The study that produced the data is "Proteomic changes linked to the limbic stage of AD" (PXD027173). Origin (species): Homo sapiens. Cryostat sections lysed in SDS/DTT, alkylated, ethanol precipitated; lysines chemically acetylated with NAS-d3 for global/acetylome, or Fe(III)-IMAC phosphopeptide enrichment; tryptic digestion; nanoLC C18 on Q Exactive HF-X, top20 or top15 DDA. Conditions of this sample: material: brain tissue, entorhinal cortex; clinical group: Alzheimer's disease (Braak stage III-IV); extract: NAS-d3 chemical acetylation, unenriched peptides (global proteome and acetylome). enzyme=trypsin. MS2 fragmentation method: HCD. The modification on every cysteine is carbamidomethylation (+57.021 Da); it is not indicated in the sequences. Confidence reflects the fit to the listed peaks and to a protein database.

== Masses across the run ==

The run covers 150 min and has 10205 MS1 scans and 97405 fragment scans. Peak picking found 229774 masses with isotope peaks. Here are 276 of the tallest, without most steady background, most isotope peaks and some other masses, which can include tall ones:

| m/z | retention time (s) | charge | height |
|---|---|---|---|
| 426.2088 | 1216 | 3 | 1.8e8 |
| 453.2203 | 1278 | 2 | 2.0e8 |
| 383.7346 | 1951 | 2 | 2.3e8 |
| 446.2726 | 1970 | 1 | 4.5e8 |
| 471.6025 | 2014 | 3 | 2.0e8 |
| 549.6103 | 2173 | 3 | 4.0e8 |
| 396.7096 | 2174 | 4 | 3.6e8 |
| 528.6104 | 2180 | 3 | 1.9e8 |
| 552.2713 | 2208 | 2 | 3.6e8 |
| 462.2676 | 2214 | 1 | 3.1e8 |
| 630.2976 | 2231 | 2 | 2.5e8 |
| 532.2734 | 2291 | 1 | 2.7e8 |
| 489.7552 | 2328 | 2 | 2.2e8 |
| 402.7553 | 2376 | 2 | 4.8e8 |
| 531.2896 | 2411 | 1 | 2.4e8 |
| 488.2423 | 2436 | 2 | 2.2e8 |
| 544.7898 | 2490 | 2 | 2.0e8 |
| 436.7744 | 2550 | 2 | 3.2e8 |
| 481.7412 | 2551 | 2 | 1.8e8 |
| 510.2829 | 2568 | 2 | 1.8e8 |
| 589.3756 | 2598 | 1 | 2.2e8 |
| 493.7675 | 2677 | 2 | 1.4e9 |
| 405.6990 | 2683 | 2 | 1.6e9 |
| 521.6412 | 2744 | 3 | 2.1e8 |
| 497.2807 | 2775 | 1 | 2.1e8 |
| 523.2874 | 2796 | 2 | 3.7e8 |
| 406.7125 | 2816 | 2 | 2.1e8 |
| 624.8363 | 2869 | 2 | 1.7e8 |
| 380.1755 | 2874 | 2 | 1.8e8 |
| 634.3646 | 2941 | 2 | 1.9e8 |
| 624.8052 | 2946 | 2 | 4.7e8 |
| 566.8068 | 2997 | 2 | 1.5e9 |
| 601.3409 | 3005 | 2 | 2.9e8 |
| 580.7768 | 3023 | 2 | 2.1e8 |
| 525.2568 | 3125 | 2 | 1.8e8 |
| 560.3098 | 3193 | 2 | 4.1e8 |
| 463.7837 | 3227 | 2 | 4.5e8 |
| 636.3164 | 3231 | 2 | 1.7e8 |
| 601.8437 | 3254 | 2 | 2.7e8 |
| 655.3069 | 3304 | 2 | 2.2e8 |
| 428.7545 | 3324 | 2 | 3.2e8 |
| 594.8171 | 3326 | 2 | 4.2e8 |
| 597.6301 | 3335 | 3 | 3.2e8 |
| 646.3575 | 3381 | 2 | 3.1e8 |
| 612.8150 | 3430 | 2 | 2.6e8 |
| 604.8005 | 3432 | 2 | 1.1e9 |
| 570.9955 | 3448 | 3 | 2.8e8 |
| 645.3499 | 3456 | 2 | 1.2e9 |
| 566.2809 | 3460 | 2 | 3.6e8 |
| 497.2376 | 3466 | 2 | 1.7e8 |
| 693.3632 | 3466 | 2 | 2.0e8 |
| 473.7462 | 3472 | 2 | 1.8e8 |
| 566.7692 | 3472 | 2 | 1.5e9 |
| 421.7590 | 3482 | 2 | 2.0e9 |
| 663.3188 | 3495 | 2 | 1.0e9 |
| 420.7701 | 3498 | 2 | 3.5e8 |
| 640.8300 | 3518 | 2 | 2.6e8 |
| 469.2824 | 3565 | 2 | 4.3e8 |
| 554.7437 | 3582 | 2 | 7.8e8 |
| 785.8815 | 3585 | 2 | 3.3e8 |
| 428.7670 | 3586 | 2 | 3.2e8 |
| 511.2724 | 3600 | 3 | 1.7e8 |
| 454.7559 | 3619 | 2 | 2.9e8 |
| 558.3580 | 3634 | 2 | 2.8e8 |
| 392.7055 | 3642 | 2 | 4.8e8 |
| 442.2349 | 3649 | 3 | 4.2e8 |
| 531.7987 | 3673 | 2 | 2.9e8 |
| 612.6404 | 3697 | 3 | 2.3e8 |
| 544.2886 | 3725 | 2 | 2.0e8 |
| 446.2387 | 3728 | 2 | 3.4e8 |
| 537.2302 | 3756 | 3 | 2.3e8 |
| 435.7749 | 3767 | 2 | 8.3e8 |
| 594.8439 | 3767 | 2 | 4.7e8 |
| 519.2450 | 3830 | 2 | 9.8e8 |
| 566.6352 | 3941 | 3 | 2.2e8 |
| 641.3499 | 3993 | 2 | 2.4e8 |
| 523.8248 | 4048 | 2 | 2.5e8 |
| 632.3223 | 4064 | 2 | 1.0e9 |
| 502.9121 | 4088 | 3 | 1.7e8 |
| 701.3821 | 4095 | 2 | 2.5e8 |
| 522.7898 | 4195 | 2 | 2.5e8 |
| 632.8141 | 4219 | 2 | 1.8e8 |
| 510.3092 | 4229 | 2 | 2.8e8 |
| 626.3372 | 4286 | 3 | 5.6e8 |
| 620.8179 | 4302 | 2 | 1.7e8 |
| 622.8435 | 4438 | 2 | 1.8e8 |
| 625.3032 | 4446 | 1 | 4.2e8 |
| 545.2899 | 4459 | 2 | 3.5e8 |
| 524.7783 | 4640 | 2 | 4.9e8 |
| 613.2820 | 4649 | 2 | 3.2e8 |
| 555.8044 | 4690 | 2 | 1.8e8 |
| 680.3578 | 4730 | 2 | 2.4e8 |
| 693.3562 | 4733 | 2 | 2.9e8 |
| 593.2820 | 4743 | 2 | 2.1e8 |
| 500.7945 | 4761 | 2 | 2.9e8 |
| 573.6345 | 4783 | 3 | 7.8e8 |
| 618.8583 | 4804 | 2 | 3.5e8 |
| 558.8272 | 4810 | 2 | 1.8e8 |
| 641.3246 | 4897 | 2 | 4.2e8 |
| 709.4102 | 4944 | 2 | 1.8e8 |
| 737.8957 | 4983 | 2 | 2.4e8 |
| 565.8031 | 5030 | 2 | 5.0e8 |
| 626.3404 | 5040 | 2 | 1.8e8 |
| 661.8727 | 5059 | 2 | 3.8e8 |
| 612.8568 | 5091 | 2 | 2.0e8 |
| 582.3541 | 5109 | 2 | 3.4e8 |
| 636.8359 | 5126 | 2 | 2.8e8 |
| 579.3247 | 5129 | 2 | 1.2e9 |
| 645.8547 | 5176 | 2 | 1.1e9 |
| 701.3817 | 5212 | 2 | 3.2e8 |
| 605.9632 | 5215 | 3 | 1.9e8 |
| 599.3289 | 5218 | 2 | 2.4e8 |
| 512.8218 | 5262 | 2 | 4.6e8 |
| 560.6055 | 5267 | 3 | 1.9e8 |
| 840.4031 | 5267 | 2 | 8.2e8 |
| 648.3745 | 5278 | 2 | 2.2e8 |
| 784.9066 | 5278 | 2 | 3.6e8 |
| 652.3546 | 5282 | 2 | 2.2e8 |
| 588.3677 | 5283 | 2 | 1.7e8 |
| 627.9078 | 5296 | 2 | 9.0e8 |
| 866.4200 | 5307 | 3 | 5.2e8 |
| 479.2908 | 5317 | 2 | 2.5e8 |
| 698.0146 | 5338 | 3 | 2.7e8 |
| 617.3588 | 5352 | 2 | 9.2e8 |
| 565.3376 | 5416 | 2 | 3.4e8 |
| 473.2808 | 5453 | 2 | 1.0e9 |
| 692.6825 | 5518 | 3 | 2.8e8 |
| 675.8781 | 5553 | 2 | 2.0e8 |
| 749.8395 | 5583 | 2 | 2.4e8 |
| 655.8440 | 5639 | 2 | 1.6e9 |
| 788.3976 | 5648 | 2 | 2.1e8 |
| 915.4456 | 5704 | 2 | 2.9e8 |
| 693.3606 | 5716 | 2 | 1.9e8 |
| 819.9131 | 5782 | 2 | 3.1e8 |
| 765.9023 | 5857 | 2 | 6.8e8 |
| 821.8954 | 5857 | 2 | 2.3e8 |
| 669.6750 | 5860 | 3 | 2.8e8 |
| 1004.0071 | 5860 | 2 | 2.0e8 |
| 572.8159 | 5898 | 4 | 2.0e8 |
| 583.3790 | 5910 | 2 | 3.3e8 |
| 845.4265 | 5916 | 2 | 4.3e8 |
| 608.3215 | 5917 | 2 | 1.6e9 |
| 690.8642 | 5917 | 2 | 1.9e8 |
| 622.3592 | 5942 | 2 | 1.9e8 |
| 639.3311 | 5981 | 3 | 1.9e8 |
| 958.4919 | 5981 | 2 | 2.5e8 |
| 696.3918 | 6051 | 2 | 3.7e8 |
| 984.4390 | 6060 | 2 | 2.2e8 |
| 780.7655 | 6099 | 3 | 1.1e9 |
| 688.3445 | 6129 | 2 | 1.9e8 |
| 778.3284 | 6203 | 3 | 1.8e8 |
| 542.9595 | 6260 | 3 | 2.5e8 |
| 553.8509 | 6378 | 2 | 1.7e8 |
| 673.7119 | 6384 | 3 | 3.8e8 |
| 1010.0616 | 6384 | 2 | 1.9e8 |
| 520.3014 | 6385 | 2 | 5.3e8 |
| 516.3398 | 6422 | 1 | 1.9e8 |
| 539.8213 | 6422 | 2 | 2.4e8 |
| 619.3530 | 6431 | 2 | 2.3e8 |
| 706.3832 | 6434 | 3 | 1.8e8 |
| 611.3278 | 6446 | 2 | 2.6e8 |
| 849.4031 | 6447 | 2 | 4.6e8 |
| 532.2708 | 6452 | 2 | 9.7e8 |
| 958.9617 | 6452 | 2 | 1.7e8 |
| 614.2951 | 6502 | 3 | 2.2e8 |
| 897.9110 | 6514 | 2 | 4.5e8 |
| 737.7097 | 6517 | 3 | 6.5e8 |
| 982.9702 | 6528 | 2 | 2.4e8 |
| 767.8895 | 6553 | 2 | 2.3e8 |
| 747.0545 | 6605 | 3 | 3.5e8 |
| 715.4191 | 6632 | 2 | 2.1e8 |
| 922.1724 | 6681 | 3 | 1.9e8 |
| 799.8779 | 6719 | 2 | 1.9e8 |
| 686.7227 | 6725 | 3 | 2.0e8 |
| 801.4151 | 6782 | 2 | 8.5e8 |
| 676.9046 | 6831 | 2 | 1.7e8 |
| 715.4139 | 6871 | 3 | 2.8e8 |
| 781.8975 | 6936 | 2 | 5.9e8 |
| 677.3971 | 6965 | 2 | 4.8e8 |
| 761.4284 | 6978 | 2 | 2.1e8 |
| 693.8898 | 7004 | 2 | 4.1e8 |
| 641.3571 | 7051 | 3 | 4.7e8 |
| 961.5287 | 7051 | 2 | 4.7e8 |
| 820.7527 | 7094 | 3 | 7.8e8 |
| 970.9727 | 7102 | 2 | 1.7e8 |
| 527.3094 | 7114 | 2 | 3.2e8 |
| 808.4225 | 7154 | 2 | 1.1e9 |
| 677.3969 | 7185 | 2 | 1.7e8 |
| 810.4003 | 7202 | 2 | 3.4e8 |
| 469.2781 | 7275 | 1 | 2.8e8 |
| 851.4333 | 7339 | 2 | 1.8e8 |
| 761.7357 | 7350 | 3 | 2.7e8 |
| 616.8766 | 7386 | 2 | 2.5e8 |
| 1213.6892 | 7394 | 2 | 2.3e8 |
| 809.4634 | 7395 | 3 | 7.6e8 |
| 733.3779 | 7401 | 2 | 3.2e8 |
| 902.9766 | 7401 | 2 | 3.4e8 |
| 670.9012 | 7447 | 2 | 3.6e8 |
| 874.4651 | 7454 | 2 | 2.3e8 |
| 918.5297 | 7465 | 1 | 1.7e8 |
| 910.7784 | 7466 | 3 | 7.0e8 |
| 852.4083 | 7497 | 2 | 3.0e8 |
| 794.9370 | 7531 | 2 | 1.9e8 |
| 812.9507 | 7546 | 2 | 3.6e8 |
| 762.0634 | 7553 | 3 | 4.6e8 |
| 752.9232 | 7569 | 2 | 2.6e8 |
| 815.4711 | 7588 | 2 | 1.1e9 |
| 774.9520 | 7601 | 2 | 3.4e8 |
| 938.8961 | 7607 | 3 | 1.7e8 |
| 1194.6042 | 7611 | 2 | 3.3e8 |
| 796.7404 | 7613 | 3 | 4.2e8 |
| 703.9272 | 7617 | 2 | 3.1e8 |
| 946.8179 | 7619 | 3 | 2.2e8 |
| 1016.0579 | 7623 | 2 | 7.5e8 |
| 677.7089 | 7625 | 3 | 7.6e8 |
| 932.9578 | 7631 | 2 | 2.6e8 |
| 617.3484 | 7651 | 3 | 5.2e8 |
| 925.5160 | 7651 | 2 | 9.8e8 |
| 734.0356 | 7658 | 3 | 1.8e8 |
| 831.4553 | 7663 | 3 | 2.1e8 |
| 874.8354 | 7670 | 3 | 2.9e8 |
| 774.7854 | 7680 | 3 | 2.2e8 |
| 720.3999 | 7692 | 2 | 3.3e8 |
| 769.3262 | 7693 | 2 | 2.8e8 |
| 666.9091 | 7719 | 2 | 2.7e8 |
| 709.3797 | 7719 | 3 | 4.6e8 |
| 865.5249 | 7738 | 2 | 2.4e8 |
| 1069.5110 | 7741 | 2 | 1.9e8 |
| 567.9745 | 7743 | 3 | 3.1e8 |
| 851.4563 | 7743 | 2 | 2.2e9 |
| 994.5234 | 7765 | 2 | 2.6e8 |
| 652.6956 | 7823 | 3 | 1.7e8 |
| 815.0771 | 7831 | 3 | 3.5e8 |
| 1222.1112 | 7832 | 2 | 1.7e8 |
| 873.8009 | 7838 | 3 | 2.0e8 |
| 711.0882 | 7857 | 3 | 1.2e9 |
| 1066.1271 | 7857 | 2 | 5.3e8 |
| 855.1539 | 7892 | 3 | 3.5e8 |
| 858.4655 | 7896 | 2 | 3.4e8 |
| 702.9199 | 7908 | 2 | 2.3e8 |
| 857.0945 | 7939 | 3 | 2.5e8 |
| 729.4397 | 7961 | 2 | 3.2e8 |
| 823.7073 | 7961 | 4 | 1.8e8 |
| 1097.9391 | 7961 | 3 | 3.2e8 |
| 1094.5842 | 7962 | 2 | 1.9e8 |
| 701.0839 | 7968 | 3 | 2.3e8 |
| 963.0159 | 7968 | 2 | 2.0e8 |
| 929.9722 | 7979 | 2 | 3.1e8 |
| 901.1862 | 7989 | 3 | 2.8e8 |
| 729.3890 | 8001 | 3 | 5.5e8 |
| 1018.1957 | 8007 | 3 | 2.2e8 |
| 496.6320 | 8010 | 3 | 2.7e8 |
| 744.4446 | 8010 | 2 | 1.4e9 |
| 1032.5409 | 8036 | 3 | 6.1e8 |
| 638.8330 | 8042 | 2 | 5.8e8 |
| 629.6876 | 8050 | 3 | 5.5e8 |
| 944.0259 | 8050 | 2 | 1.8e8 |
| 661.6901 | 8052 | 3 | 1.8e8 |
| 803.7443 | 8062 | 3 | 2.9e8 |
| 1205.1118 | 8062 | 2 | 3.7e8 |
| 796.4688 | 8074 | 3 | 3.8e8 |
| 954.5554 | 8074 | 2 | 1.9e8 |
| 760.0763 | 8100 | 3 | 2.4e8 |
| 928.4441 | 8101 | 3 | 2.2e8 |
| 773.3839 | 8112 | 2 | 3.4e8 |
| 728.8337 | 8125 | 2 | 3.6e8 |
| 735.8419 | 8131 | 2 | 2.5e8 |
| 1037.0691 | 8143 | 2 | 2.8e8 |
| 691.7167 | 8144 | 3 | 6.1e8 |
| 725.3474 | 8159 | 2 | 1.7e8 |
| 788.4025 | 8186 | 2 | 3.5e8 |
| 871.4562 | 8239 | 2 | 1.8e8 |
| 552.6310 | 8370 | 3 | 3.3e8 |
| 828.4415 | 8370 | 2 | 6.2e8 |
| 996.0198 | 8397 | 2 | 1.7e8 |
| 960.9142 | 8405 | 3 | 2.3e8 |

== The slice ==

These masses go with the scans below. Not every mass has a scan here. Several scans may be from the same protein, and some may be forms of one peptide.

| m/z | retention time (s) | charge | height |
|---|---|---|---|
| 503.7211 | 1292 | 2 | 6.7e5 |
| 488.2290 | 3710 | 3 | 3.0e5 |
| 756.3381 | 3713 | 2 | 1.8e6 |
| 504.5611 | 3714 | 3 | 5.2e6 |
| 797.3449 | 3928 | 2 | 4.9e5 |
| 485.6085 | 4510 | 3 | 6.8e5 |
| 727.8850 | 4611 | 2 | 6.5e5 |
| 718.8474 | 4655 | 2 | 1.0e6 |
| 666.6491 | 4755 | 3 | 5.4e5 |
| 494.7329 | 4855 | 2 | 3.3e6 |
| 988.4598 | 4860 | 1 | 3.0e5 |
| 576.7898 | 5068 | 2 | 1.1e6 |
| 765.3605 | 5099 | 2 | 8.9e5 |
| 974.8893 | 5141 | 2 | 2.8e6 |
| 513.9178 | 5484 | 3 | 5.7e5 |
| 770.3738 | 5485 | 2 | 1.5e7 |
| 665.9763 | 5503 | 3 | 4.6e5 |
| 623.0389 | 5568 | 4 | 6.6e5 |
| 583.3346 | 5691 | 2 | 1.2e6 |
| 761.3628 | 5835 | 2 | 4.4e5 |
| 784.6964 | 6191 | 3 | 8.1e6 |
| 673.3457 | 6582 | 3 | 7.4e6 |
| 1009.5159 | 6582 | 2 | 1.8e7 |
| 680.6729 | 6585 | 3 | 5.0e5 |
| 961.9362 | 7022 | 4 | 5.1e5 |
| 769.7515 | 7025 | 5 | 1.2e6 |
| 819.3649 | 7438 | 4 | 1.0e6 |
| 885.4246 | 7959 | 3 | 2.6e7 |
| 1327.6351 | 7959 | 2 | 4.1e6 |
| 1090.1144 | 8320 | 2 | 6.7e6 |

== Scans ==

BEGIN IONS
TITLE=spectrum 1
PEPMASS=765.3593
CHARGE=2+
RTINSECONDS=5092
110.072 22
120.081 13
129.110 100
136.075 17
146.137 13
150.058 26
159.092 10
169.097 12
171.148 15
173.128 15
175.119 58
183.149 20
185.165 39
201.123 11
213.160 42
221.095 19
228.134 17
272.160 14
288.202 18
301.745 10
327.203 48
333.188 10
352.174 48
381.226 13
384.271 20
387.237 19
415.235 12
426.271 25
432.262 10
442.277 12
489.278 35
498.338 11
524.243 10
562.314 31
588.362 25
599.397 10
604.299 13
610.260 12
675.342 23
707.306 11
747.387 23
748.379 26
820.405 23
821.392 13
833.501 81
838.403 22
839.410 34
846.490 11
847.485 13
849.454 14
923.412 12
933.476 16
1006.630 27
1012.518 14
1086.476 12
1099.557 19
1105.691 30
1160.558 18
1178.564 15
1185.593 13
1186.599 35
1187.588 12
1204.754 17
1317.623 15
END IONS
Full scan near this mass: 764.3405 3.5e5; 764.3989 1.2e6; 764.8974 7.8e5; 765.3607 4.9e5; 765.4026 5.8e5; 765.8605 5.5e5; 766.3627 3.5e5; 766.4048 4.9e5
Proposed peptide: LPHSGEAQLSGTMAM, 85%; else something unlisted, 15%
Protein: Phosphofurin acidic cluster sorting protein 1 (PACS1, Q6VY07)
Ion assignments:
  150.06 y1
  221.10 y2
  933.48 b9
  1160.56 b12-H2O
  183.15 a2
  110.07 imm. H

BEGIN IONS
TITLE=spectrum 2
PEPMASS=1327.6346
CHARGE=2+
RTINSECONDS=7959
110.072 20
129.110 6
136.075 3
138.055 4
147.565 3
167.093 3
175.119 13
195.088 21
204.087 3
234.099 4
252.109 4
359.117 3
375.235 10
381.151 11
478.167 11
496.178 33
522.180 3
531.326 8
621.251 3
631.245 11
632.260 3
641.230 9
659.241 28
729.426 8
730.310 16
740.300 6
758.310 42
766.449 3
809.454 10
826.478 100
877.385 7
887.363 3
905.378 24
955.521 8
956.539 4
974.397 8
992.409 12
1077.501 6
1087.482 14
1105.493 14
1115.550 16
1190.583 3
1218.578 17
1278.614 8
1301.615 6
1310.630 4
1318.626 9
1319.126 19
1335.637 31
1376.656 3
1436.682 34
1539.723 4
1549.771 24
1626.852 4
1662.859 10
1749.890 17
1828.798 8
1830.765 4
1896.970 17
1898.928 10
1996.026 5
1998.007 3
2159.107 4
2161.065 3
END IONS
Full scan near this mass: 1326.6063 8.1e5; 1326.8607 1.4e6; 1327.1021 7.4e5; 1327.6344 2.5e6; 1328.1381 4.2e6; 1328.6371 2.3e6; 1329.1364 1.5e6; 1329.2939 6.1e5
Proposed peptide: HGGEDYVFSLLTGYCEPPTGVSLR, 99%
Protein: Cytochrome c1, heme protein, mitochondrial (CYC1, P08574)
Ion assignments:
  175.12 y1
  375.24 y3
  531.33 y5
  729.43 y7
  826.48 y8
  955.52 y9
  1115.55 y10
  1278.61 y11
  1335.64 y12
  1436.68 y13
  1549.77 y14
  1662.86 y15
  1749.89 y16
  1996.03 y18
  195.09 b2
  252.11 b3
  381.15 b4
  496.18 b5
  659.24 b6
  758.31 b7
  905.38 b8
  992.41 b9
  1105.49 b10
  1218.58 b11
  1376.66 b13
  1539.72 b14
  1828.80 b16
  809.45 y8-NH3
  234.10 b3-H2O
  478.17 b5-H2O
  641.23 b6-H2O
  740.30 b7-H2O
  887.36 b8-H2O
  974.40 b9-H2O
  1087.48 b10-H2O
  1301.62 b12-H2O
  167.09 a2
  631.25 a6
  730.31 a7
  877.39 a8
  1077.50 a10
  1190.58 a11
  1318.63 precursor-H2O^2
  1319.13 precursor-NH3^2
  110.07 imm. H
  136.08 imm. Y

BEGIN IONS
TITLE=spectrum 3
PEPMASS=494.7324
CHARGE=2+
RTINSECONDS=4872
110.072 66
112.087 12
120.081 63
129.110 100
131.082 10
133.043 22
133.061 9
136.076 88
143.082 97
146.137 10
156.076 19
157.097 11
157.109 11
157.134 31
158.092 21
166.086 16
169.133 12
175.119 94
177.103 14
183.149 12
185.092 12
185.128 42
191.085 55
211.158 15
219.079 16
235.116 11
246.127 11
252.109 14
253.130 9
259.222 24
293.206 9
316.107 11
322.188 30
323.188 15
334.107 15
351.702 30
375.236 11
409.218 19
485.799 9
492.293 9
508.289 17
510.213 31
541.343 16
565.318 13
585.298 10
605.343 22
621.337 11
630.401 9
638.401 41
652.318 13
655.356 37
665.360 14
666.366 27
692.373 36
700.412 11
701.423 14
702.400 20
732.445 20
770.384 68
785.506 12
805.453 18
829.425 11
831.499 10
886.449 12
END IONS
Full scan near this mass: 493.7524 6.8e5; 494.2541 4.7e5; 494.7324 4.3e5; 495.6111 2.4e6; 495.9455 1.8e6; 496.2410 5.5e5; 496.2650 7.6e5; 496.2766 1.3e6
Proposed peptide: SMDFVAYR, 98%
Protein: Cytochrome c1, heme protein, mitochondrial (CYC1, P08574)
Ion assignments:
  175.12 y1
  409.22 y3
  508.29 y4
  655.36 y5
  770.38 y6
  219.08 b2
  334.11 b3
  157.11 y1-H2O
  158.09 y1-NH3
  191.09 a2
  112.09 imm. R-NH3
  120.08 imm. F
  136.08 imm. Y

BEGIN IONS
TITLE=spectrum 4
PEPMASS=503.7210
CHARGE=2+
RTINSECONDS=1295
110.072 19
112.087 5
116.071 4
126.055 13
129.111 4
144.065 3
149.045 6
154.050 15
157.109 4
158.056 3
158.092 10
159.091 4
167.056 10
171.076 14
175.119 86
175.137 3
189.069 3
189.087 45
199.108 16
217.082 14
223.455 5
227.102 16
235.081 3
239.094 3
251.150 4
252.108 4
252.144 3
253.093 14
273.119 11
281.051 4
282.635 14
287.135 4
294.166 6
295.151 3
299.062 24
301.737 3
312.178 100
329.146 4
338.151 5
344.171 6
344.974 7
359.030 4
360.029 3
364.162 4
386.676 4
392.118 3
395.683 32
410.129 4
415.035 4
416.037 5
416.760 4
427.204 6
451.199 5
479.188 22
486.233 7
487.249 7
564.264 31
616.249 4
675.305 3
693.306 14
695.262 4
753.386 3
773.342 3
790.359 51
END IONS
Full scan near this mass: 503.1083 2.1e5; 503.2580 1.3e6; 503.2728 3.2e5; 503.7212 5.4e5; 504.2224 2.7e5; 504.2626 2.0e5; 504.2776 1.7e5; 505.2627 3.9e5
Proposed peptide: SEPEHDHR, 99%
Protein: Cytochrome c1, heme protein, mitochondrial (CYC1, P08574)
Ion assignments:
  175.12 y1
  312.18 y2
  427.20 y3
  564.26 y4
  282.64 y4^2
  693.31 y5
  790.36 y6
  395.68 y6^2
  217.08 b2
  695.26 b6
  157.11 y1-H2O
  158.09 y1-NH3
  294.17 y2-H2O
  295.15 y2-NH3
  338.15 y5-H2O^2
  386.68 y6-H2O^2
  451.20 y7-H2O^2
  189.09 a2
  199.11 int(EP-CO)
  227.10 int(EP)
  253.09 int(HD)
  364.16 int(PEH)
  479.19 int(PEHD)
  616.25 int(PEHDH)
  110.07 imm. H
  112.09 imm. R-NH3

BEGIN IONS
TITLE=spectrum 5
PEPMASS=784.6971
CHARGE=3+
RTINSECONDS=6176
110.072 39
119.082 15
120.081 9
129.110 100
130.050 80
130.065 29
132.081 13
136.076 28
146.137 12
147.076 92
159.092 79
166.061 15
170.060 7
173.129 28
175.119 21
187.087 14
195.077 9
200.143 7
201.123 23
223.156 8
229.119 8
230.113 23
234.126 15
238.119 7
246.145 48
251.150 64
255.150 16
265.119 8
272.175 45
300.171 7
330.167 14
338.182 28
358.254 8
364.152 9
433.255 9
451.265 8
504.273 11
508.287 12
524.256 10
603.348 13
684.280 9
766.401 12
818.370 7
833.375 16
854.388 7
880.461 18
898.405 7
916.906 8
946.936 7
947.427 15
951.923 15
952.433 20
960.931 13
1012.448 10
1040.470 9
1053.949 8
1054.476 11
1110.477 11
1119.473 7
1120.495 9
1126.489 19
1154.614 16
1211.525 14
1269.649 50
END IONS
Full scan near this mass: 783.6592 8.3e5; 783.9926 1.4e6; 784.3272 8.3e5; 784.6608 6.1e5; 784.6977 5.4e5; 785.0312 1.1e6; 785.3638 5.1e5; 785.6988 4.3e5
Proposed peptide: LHSLGPEDEGVYHCAPSAWVQ, 90%
Protein: Immunoglobulin superfamily member 8 (IGSF8, Q969P0)
Ion assignments:
  147.08 y1
  246.15 y2
  251.15 b2
  338.18 b3
  451.27 b4
  508.29 b5
  833.38 b15^2
  960.93 b18^2
  130.05 y1-NH3
  229.12 y2-NH3
  433.26 b4-H2O
  951.92 b18-H2O^2
  223.16 a2
  173.13 int(SL-CO)
  201.12 int(SL)
  110.07 imm. H
  136.08 imm. Y
  159.09 imm. W

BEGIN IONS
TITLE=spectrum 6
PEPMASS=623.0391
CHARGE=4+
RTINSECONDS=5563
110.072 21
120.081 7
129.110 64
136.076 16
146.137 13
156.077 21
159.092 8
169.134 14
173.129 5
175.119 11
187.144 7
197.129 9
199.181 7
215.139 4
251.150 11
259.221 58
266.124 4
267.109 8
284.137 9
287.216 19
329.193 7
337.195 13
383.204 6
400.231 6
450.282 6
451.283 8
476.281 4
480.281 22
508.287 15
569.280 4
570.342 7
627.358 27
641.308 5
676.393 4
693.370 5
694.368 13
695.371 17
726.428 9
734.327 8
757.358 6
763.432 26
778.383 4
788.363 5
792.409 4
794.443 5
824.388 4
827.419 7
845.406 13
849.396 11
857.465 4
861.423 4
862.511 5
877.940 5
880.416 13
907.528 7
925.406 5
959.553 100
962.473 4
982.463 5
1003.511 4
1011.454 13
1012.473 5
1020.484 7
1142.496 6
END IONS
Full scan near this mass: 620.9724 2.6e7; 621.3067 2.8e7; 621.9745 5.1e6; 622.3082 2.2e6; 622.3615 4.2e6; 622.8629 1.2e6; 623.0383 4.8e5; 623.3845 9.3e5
Compared with scan 5, the neutral mass is about 137.06 Da heavier. Shared peaks include that scan's b2 and b5. Moved by the same mass: scan 5's y1 to 284.14 (y2 here), y2 to 383.20 (y3 here).
Proposed peptide: LHSLGPEDEGVYHCAPSAWVQH, 90%
Protein: Immunoglobulin superfamily member 8 (IGSF8, Q969P0)
Ion assignments:
  156.08 y1
  284.14 y2
  383.20 y3
  569.28 y4
  824.39 y7
  251.15 b2
  508.29 b5
  849.40 b8
  925.41 b17^2
  266.12 y2-H2O
  267.11 y2-NH3
  110.07 imm. H
  136.08 imm. Y
  159.09 imm. W

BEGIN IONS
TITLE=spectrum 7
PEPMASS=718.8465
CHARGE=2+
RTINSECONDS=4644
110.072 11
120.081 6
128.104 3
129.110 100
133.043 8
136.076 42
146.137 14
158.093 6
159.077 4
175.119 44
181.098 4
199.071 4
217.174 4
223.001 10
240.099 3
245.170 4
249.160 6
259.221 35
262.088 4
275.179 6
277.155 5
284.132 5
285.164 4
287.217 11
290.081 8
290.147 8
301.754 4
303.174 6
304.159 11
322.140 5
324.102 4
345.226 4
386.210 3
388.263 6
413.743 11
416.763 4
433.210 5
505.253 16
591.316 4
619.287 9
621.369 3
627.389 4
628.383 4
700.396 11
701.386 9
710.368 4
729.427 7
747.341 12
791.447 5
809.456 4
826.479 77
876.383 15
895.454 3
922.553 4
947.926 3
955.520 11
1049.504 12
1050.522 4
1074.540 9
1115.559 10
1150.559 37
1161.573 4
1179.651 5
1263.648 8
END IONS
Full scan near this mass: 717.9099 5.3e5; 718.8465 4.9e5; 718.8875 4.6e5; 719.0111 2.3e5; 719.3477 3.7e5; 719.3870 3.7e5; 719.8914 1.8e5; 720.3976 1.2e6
Relative to scan 2, this peptide measures about 1217.58 Da lighter. Recurring here: scan 2's y1, y7, y8, y9 and y10. Shifted by that mass: that scan's b13 to 159.08 (b2 here), b14 to 322.14 (b3 here).
Proposed peptide: TGYCEPPTGVSLR, 99%
Protein: Cytochrome c1, heme protein, mitochondrial (CYC1, P08574)
Ion assignments:
  175.12 y1
  729.43 y7
  826.48 y8
  413.74 y8^2
  955.52 y9
  1115.56 y10
  159.08 b2
  322.14 b3
  158.09 y1-NH3
  809.46 y8-NH3
  133.04 imm. C(cam)
  136.08 imm. Y

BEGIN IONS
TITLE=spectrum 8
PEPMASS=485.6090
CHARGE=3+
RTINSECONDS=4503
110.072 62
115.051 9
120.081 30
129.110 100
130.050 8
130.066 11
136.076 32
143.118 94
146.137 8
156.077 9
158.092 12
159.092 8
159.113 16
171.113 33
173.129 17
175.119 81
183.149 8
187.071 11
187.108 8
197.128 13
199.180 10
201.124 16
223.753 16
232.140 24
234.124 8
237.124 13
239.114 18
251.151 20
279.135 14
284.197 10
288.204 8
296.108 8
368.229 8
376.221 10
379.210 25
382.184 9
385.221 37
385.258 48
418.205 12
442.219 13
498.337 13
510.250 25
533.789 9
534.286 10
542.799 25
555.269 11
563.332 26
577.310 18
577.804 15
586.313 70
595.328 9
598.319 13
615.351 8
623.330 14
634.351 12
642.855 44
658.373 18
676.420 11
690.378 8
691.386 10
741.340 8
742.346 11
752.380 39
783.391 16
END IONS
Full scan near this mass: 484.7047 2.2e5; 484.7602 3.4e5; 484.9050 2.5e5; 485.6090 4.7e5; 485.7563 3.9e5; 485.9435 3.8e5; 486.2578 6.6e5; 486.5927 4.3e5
Proposed peptide: GLLSSLDHTSIRR, 75%; else something unlisted, 25%
Protein: Cytochrome c1, heme protein, mitochondrial (CYC1, P08574), if the peptide is right
Ion assignments:
  175.12 y1
  385.22 y6^2
  542.80 y9^2
  586.31 y10^2
  642.86 y11^2
  171.11 b2
  284.20 b3
  158.09 y1-NH3
  376.22 y6-H2O^2
  533.79 y9-H2O^2
  534.29 y9-NH3^2
  577.31 y10-H2O^2
  577.80 y10-NH3^2
  143.12 a2
  173.13 int(LS-CO)
  201.12 int(LS)
  239.11 int(HT)
  110.07 imm. H

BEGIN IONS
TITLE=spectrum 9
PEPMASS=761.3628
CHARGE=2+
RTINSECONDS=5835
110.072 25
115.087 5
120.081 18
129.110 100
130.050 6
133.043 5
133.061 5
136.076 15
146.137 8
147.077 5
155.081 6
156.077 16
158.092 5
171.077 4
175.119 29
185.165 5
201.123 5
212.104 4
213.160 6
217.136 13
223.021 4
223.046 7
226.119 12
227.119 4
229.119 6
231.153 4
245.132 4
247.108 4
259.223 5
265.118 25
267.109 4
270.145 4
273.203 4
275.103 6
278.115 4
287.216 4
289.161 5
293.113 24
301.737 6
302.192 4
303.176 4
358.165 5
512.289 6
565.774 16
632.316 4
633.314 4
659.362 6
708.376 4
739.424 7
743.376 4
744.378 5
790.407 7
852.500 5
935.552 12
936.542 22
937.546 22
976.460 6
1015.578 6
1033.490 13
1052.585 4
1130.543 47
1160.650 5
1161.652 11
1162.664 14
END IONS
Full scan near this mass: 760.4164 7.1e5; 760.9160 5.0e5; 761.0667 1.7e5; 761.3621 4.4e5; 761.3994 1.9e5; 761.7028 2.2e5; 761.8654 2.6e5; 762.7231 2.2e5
Proposed peptide: EYVPGGEMFSHLR, 99%
Protein: cAMP-dependent protein kinase catalytic subunit beta (PRKACB, P22694) (or a close relative)
Ion assignments:
  175.12 y1
  512.29 y4
  659.36 y5
  790.41 y6
  976.46 y8
  1033.49 y9
  1130.54 y10
  565.77 y10^2
  293.11 b2
  158.09 y1-NH3
  275.10 b2-H2O
  265.12 a2
  212.10 int(PGG)
  110.07 imm. H
  120.08 imm. F
  136.08 imm. Y

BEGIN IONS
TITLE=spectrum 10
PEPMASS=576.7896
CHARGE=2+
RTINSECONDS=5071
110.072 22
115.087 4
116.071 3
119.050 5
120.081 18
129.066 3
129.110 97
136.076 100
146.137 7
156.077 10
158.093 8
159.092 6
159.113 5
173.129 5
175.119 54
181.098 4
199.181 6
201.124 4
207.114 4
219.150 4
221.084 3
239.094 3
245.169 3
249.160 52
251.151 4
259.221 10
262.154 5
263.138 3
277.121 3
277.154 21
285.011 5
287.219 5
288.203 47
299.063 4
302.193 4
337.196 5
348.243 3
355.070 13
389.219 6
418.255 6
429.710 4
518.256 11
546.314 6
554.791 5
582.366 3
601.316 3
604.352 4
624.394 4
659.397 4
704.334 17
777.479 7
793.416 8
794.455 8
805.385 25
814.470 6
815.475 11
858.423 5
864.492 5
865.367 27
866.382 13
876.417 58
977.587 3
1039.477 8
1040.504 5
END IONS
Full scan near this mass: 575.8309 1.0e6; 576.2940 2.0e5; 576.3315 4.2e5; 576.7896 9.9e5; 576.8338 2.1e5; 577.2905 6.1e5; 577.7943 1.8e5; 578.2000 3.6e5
Proposed peptide: LYATWEVDR, 99%
Protein: Phosphofurin acidic cluster sorting protein 1 (PACS1, Q6VY07)
Ion assignments:
  175.12 y1
  389.22 y3
  518.26 y4
  704.33 y5
  805.39 y6
  876.42 y7
  1039.48 y8
  277.15 b2
  158.09 y1-NH3
  858.42 y7-H2O
  429.71 y7-H2O^2
  249.16 a2
  136.08 imm. Y
  159.09 imm. W

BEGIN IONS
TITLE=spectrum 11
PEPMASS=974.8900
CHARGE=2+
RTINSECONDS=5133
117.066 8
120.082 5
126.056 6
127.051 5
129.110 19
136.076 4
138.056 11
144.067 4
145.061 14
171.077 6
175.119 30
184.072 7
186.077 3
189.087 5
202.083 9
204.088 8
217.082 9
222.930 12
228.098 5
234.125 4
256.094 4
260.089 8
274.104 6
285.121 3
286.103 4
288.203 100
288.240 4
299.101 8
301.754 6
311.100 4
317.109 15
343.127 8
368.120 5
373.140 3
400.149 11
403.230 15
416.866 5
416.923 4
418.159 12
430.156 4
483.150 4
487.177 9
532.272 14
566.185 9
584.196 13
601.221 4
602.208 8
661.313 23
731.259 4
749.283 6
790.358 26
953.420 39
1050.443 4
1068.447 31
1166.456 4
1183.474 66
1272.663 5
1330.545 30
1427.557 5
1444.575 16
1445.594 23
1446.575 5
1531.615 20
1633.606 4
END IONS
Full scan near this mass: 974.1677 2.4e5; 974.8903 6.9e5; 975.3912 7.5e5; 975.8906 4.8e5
Proposed peptide: GSGDTSNFDDYEEEDIR, 99%
Protein: cAMP-dependent protein kinase catalytic subunit beta (PRKACB, P22694)
Ion assignments:
  175.12 y1
  288.20 y2
  403.23 y3
  532.27 y4
  661.31 y5
  790.36 y6
  953.42 y7
  1068.45 y8
  1183.47 y9
  1330.55 y10
  1444.58 y11
  1531.62 y12
  145.06 b2
  202.08 b3
  317.11 b4
  418.16 b5
  1050.44 y8-H2O
  1166.46 y9-NH3
  1427.56 y11-NH3
  127.05 b2-H2O
  184.07 b3-H2O
  299.10 b4-H2O
  400.15 b5-H2O
  487.18 b6-H2O
  601.22 b7-H2O
  602.21 b7-NH3
  117.07 a2
  171.08 int(TS-H2O)
  189.09 int(TS)
  217.08 int(DT)
  256.09 int(GDT-H2O)
  260.09 int(SGD)
  274.10 int(GDT)
  120.08 imm. F
  136.08 imm. Y

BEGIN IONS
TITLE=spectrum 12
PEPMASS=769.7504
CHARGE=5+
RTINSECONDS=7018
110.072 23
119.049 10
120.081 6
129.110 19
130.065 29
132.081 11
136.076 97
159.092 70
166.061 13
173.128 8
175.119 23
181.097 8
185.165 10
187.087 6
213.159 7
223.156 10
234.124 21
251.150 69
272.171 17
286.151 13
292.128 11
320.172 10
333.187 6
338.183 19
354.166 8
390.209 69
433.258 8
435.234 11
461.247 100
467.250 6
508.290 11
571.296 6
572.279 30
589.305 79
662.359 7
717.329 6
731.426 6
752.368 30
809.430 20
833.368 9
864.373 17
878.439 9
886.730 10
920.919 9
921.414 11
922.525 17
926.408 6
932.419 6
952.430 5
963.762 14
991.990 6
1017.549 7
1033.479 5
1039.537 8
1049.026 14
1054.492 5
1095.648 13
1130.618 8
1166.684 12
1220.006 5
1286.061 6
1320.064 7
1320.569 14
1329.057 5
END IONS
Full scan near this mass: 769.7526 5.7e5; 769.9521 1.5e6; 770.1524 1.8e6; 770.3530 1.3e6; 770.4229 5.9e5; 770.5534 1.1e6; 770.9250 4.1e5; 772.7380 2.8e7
Relative to scan 5, the neutral mass is about 1492.65 Da heavier. Recurring here: scan 5's b2, b3, b5 and b15^2.
Proposed peptide: LHSLGPEDEGVYHCAPSAWVQHADYSWYQAGSAR, 90%
Protein: Immunoglobulin superfamily member 8 (IGSF8, Q969P0)
Ion assignments:
  175.12 y1
  333.19 y3
  390.21 y4
  461.25 y5
  589.31 y6
  752.37 y7
  251.15 b2
  338.18 b3
  508.29 b5
  833.37 b15^2
  571.30 y6-H2O
  572.28 y6-NH3
  286.15 y6-H2O^2
  921.41 y8-NH3
  320.17 b3-H2O
  433.26 b4-H2O
  223.16 a2
  292.13 int(YQ)
  110.07 imm. H
  136.08 imm. Y
  159.09 imm. W

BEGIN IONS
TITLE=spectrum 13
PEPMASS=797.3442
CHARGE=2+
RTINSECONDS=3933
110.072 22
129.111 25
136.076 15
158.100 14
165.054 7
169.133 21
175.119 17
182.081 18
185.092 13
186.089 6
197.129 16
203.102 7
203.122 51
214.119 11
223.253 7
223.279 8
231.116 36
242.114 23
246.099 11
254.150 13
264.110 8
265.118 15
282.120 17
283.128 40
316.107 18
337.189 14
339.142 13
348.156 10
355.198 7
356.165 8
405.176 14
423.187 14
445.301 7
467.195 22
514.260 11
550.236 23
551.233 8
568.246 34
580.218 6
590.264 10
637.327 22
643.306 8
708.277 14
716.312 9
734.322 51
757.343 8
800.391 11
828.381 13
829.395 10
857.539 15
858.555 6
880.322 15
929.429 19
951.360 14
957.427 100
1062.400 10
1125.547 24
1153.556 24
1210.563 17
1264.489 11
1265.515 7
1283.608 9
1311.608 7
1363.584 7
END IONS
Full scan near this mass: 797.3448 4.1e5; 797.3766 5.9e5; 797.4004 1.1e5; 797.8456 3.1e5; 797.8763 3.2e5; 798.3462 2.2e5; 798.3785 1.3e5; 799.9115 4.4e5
Proposed peptide: MVVGGAQAGDAGTYHC, 90%
Protein: Immunoglobulin superfamily member 8 (IGSF8, Q969P0)
Ion assignments:
  316.11 y2
  580.22 y4
  708.28 y6
  880.32 y8
  951.36 y9
  1264.49 y13
  1363.58 y14
  231.12 b2
  1062.40 y10-NH3
  203.12 a2
  186.09 int(GGA)
  214.12 int(VGG)
  110.07 imm. H
  136.08 imm. Y

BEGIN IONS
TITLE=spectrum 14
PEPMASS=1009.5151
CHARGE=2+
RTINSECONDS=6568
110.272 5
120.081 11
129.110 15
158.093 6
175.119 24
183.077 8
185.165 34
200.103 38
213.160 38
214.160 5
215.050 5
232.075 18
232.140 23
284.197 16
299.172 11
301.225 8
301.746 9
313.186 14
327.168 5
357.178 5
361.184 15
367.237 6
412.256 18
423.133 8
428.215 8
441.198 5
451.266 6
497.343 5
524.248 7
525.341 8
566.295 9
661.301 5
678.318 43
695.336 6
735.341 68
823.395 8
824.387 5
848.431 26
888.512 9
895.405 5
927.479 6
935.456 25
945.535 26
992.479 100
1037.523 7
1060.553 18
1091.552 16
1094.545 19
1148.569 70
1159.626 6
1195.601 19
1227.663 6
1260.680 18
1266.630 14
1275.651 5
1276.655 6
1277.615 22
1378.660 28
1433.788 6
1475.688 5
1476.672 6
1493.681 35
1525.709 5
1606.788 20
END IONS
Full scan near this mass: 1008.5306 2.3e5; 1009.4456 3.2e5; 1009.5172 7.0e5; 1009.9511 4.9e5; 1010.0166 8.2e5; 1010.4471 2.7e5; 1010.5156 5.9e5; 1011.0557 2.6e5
Proposed peptide: LVAQLDTEGVGSLGPGYEGR, 99%
Protein: Immunoglobulin superfamily member 8 (IGSF8, Q969P0)
Ion assignments:
  175.12 y1
  232.14 y2
  361.18 y3
  524.25 y4
  678.32 y6
  735.34 y7
  848.43 y8
  935.46 y9
  992.48 y10
  1091.55 y11
  1148.57 y12
  1277.62 y13
  1378.66 y14
  1493.68 y15
  1606.79 y16
  213.16 b2
  284.20 b3
  412.26 b4
  525.34 b5
  927.48 b9
  158.09 y1-NH3
  661.30 y6-NH3
  1475.69 y15-H2O
  1476.67 y15-NH3
  185.17 a2
  497.34 a5
  200.10 int(AQ)
  299.17 int(VAQ)
  313.19 int(AQL)
  357.18 int(QLD)
  428.22 int(AQLD)
  214.16 b2+i

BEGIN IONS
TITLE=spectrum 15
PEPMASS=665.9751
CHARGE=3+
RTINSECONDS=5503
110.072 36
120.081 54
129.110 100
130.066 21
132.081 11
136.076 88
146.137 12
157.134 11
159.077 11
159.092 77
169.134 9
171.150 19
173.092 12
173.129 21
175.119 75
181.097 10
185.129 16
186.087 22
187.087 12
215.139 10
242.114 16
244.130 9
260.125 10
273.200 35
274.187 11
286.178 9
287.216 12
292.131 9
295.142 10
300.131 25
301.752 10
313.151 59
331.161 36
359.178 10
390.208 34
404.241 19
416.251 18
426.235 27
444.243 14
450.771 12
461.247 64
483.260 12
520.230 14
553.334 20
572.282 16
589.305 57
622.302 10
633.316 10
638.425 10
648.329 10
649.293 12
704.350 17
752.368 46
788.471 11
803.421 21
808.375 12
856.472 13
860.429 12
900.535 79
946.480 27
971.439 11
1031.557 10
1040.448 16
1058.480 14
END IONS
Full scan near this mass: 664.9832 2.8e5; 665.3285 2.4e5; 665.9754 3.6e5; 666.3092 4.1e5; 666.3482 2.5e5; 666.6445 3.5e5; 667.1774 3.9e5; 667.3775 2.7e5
Relative to scan 12, the neutral mass is about 1848.81 Da lighter. Shared peaks include that scan's y1, y4, y5, y6 and y7.
Proposed peptide: AWVQHADYSWYQAGSAR, 99%
Protein: Immunoglobulin superfamily member 8 (IGSF8, Q969P0)
Ion assignments:
  175.12 y1
  390.21 y4
  461.25 y5
  589.31 y6
  752.37 y7
  808.38 b7
  971.44 b8
  572.28 y6-NH3
  110.07 imm. H
  136.08 imm. Y
  159.09 imm. W

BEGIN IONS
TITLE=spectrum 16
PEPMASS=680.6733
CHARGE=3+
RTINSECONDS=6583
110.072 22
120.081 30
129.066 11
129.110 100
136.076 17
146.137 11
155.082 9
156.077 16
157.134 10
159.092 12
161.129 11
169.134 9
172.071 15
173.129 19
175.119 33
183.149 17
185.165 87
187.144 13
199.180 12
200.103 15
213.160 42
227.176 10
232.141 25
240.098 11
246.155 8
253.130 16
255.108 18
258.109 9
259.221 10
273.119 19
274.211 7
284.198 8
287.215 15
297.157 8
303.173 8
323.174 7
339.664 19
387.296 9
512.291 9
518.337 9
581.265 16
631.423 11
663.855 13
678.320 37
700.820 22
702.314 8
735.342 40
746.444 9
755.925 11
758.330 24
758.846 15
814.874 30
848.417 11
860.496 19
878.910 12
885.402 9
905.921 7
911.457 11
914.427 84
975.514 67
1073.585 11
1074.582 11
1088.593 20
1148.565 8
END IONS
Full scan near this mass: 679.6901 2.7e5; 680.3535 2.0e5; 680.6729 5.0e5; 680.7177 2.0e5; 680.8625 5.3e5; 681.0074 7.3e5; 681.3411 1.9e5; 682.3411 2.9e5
Relative to scan 14, this peptide measures about 21.98 Da heavier. Shared peaks include scan 14's b2, b3, y1, y2, y6, y7, y8 and y12.
Proposed peptide: LVAQLDTEGVGSLGPGYEGR, carrying a sodium ion in place of a proton (+21.982 Da) at an undetermined site, 90%
Protein: Immunoglobulin superfamily member 8 (IGSF8, Q969P0)
Ion assignments:
  175.12 y1
  232.14 y2
  581.27 y5
  678.32 y6
  339.66 y6^2
  735.34 y7
  848.42 y8
  1148.57 y12
  700.82 y14^2
  758.33 y15^2
  814.87 y16^2
  878.91 y17^2
  914.43 y18^2
  213.16 b2
  284.20 b3
  905.92 y18-NH3^2
  185.17 a2
  155.08 int(GP)
  200.10 int(AQ)
  136.08 imm. Y

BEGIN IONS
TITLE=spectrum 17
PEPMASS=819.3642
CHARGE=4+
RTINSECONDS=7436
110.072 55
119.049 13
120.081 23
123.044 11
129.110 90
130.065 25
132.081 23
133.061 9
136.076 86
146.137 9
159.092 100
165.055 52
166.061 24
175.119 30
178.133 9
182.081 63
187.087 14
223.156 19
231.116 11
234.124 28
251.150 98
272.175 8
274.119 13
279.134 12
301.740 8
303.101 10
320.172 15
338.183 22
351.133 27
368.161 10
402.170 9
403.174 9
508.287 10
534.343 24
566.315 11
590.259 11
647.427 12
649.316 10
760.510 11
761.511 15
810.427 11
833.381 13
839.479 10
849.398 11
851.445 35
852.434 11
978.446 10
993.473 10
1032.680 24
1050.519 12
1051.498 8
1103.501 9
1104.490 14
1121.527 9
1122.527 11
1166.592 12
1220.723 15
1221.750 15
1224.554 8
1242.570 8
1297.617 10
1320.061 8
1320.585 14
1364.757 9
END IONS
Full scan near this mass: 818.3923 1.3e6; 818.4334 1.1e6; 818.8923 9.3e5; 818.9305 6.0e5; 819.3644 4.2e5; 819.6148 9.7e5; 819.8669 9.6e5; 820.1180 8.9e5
Against scan 12, the neutral mass is about 570.29 Da lighter. The peaks in common include scan 12's b2, b3, b5 and b15^2. Moved by the same mass: scan 12's y7 to 182.08 (y1 here).
Proposed peptide: LHSLGPEDEGVYHCAPSAWVQHADYSWY, 90%
Protein: Immunoglobulin superfamily member 8 (IGSF8, Q969P0)
Ion assignments:
  182.08 y1
  368.16 y2
  251.15 b2
  338.18 b3
  508.29 b5
  849.40 b8
  978.45 b9
  1297.62 b12
  649.32 b12^2
  833.38 b15^2
  1103.50 b20^2
  320.17 b3-H2O
  1320.59 b24-NH3^2
  223.16 a2
  274.12 int(SW)
  110.07 imm. H
  136.08 imm. Y
  159.09 imm. W

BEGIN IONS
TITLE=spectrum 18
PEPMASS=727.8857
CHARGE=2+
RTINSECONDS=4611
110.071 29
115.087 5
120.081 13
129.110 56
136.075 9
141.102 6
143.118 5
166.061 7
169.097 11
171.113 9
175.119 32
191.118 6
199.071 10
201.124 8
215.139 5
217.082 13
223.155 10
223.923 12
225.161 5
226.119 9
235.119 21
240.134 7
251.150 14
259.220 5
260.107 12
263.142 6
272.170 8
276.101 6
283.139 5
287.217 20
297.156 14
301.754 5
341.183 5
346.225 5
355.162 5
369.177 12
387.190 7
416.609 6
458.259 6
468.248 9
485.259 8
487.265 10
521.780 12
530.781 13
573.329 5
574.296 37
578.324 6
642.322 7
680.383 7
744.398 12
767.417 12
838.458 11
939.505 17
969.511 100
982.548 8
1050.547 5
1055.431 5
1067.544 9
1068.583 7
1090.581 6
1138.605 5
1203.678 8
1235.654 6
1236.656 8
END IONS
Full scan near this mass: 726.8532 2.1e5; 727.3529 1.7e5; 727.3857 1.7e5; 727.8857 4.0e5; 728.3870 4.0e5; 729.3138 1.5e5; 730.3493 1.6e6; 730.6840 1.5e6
Proposed peptide: GLSEVPQGIPSNTR, 90%
Protein: Leucine-rich repeat-containing protein 4 (LRRC4, Q9HBW1)
Ion assignments:
  175.12 y1
  574.30 y5
  744.40 y7
  969.51 y9
  485.26 y9^2
  1068.58 y10
  171.11 b2
  387.19 b4
  240.13 b3-H2O
  369.18 b4-H2O
  468.25 b5-H2O
  143.12 a2
  283.14 int(PQG)

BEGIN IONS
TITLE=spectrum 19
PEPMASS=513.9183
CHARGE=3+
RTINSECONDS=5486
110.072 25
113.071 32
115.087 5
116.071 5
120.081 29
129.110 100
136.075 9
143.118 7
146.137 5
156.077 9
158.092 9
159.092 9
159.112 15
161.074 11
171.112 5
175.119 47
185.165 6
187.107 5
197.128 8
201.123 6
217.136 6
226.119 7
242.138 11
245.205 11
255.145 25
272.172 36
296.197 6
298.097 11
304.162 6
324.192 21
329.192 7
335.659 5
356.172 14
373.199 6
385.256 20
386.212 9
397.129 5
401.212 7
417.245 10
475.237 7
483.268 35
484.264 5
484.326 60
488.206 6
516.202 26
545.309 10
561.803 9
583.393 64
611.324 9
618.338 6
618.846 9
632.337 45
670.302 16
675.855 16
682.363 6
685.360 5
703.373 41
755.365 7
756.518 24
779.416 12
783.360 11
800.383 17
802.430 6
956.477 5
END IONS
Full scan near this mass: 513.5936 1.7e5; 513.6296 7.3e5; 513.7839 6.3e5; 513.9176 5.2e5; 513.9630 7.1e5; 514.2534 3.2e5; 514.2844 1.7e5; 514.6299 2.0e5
Proposed peptide: SVGWEMAPAGAPGPGR, 98%
Protein: Immunoglobulin superfamily member 8 (IGSF8, Q969P0)
Ion assignments:
  175.12 y1
  329.19 y3
  386.21 y4
  483.27 y5
  242.14 y5^2
  611.32 y7
  682.36 y8
  779.42 y9
  187.11 b2
  158.09 y1-NH3
  226.12 b3-H2O
  159.11 a2
  159.09 imm. W

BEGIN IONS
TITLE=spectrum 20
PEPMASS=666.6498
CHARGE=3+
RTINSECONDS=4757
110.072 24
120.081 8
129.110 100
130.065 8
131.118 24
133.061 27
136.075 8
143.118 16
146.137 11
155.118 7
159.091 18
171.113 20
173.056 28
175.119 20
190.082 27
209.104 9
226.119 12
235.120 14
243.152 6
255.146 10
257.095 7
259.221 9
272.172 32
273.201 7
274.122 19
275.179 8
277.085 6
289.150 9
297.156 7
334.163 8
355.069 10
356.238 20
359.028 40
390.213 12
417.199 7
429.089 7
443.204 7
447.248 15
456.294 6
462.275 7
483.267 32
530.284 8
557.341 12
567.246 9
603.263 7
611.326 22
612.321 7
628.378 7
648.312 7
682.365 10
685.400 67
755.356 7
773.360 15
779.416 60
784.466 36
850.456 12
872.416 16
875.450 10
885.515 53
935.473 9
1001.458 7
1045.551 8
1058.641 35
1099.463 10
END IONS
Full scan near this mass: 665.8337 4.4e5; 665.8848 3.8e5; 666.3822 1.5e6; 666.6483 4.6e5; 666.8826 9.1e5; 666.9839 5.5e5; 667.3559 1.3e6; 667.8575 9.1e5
Relative to scan 19, the neutral mass is about 458.19 Da heavier. Shared peaks include that scan's y1, y5, y7, y8 and y9.
Proposed peptide: HAAYSVGWEM[+15.9949]APAGAPGPGR, 98%
Protein: Immunoglobulin superfamily member 8 (IGSF8, Q969P0)
Ion assignments:
  175.12 y1
  483.27 y5
  611.33 y7
  682.37 y8
  779.42 y9
  390.21 y9^2
  850.46 y10
  209.10 b2
  443.20 b4
  872.42 b8
  1001.46 b9
  226.12 int(PAG)
  297.16 int(APAG)
  110.07 imm. H
  136.08 imm. Y
  159.09 imm. W

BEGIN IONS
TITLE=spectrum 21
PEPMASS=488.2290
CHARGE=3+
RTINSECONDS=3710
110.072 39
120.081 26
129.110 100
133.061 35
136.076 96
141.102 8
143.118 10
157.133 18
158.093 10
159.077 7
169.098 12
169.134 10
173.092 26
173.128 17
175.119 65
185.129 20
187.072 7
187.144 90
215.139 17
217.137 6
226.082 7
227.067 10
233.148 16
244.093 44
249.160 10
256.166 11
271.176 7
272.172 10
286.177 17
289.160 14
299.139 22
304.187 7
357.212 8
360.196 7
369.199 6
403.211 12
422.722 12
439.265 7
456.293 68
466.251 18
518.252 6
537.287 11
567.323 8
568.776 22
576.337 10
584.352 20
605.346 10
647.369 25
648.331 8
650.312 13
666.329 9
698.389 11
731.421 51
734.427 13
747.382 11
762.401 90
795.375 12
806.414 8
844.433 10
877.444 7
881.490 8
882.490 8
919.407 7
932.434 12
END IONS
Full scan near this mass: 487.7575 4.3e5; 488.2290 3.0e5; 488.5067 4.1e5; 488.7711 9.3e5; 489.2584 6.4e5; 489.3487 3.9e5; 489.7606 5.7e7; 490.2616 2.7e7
Proposed peptide: YYTVFDRDNNR, 85%; else something unlisted, 15%
Protein: Cathepsin D (CTSD, P07339)
Ion assignments:
  175.12 y1
  289.16 y2
  403.21 y3
  518.25 y8^2
  568.78 y9^2
  650.31 y10^2
  158.09 y1-NH3
  919.41 y7-NH3
  299.14 a2
  120.08 imm. F
  136.08 imm. Y

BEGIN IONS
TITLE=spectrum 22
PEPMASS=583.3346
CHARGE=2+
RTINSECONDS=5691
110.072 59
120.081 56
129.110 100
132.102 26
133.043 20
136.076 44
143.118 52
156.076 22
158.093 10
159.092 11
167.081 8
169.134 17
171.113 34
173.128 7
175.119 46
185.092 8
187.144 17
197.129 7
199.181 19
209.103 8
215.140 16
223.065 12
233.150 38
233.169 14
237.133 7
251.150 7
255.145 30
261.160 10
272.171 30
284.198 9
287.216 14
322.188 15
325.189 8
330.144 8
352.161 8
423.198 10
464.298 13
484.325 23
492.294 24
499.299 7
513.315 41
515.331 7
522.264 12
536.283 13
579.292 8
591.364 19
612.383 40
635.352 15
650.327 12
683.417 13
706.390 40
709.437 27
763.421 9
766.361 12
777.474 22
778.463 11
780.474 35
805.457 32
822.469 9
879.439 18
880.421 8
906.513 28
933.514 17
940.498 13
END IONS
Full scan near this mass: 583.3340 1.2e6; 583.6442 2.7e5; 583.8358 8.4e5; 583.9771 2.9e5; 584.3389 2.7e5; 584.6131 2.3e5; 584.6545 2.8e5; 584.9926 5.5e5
Proposed peptide: AVLAHVDVQTL, 99%
Protein: Immunoglobulin superfamily member 8 (IGSF8, Q969P0)
Ion assignments:
  132.10 y1
  233.15 y2
  171.11 b2
  284.20 b3
  492.29 b5
  591.36 b6
  706.39 b7
  805.46 b8
  933.51 b9
  215.14 y2-H2O
  143.12 a2
  464.30 a5
  322.19 int(LAH)
  352.16 int(HVD)
  423.20 int(AHVD)
  110.07 imm. H

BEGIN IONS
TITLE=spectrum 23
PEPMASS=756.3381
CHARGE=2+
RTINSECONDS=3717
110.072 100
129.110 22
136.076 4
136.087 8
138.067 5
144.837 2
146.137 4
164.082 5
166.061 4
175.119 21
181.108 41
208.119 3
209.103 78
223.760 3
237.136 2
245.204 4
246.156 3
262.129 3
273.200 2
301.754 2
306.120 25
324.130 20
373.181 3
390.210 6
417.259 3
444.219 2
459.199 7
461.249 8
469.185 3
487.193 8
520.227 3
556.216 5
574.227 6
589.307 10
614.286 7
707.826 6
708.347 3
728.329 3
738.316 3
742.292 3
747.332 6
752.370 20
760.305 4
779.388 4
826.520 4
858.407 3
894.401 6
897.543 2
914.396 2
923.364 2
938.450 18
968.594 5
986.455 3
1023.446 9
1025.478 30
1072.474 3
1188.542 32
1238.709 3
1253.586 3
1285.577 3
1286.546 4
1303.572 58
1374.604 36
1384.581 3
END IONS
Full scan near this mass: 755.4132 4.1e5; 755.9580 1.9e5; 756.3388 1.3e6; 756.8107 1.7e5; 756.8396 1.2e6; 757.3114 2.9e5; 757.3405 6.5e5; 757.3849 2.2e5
Compared with scan 15, this peptide measures about 484.24 Da lighter. Recurring here: scan 15's y1, y4, y5, y6 and y7. Shifted by that mass: scan 15's b7 to 324.13 (b3 here), b8 to 487.19 (b4 here).
Proposed peptide: HADYSWYQAGSAR, 99%
Protein: Immunoglobulin superfamily member 8 (IGSF8, Q969P0)
Ion assignments:
  175.12 y1
  246.16 y2
  390.21 y4
  461.25 y5
  589.31 y6
  752.37 y7
  938.45 y8
  1025.48 y9
  1188.54 y10
  1303.57 y11
  1374.60 y12
  209.10 b2
  324.13 b3
  487.19 b4
  574.23 b5
  760.31 b6
  923.36 b7
  373.18 y4-NH3
  444.22 y5-NH3
  1286.55 y11-NH3
  306.12 b3-H2O
  469.19 b4-H2O
  556.22 b5-H2O
  742.29 b6-H2O
  181.11 a2
  459.20 a4
  747.33 precursor-H2O^2
  110.07 imm. H
  136.08 imm. Y

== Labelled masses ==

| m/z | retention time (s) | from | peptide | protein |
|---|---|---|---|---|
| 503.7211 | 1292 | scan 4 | SEPEHDHR | CYC1 |
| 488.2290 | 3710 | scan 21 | YYTVFDRDNNR | CTSD |
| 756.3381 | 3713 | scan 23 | HADYSWYQAGSAR | IGSF8 |
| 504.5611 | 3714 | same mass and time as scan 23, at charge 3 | HADYSWYQAGSAR | IGSF8 |
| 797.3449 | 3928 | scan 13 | MVVGGAQAGDAGTYHC | IGSF8 |
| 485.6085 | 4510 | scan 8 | GLLSSLDHTSIRR (uncertain) | CYC1, if the peptide is right |
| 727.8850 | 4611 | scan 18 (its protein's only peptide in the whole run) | GLSEVPQGIPSNTR | LRRC4 (rests on one peptide) |
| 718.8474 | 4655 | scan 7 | TGYCEPPTGVSLR | CYC1 |
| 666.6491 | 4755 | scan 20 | HAAYSVGWEM[+15.9949]APAGAPGPGR | IGSF8 |
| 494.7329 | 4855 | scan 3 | SMDFVAYR | CYC1 |
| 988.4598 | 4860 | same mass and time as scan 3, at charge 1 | SMDFVAYR | CYC1 |
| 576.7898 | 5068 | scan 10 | LYATWEVDR | PACS1 |
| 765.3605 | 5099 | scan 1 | LPHSGEAQLSGTMAM | PACS1 |
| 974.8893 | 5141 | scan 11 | GSGDTSNFDDYEEEDIR | PRKACB |
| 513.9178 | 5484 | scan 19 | SVGWEMAPAGAPGPGR | IGSF8 |
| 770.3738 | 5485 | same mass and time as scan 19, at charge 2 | SVGWEMAPAGAPGPGR | IGSF8 |
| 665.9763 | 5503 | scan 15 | AWVQHADYSWYQAGSAR | IGSF8 |
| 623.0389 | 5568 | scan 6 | LHSLGPEDEGVYHCAPSAWVQH | IGSF8 |
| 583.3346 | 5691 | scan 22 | AVLAHVDVQTL | IGSF8 |
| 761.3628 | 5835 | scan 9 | EYVPGGEMFSHLR | PRKACB (or a close relative) |
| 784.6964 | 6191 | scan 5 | LHSLGPEDEGVYHCAPSAWVQ | IGSF8 |
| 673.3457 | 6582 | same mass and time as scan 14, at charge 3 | LVAQLDTEGVGSLGPGYEGR | IGSF8 |
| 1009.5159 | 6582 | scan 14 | LVAQLDTEGVGSLGPGYEGR | IGSF8 |
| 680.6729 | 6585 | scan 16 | LVAQLDTEGVGSLGPGYEGR with a sodium ion in place of a proton (+21.982 Da) (unlocalised) | IGSF8 |
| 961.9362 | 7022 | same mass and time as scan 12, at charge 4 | LHSLGPEDEGVYHCAPSAWVQHADYSWYQAGSAR | IGSF8 |
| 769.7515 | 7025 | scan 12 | LHSLGPEDEGVYHCAPSAWVQHADYSWYQAGSAR | IGSF8 |
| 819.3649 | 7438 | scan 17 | LHSLGPEDEGVYHCAPSAWVQHADYSWY | IGSF8 |
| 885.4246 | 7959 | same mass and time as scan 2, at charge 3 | HGGEDYVFSLLTGYCEPPTGVSLR | CYC1 |
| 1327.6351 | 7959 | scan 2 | HGGEDYVFSLLTGYCEPPTGVSLR | CYC1 |
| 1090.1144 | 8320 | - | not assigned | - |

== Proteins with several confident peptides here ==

- Scans 1 and 10: 2 peptides of Phosphofurin acidic cluster sorting protein 1 (PACS1, Q6VY07). These scans cover residues 103-111 and 861-875 of its 963 residues.
- Scans 2, 3, 4 and 7: 4 peptides of Cytochrome c1, heme protein, mitochondrial (CYC1, P08574). These scans cover residues 126-133, 205-228 and 278-285 of its 325 residues. Scan 8 may belong here too.
- Scans 5, 6, 12, 13, 14, 15, 16, 17, 19, 20, 22 and 23: 11 peptides of Immunoglobulin superfamily member 8 (IGSF8, Q969P0). These scans cover residues 255-270, 291-301, 338-377 and 531-564 of its 613 residues.
- Scans 9 and 11: 2 peptides of cAMP-dependent protein kinase catalytic subunit beta (PRKACB, P22694). These scans cover residues 122-134 and 321-337 of its 351 residues. 1 of the peptides could also come from a close relative.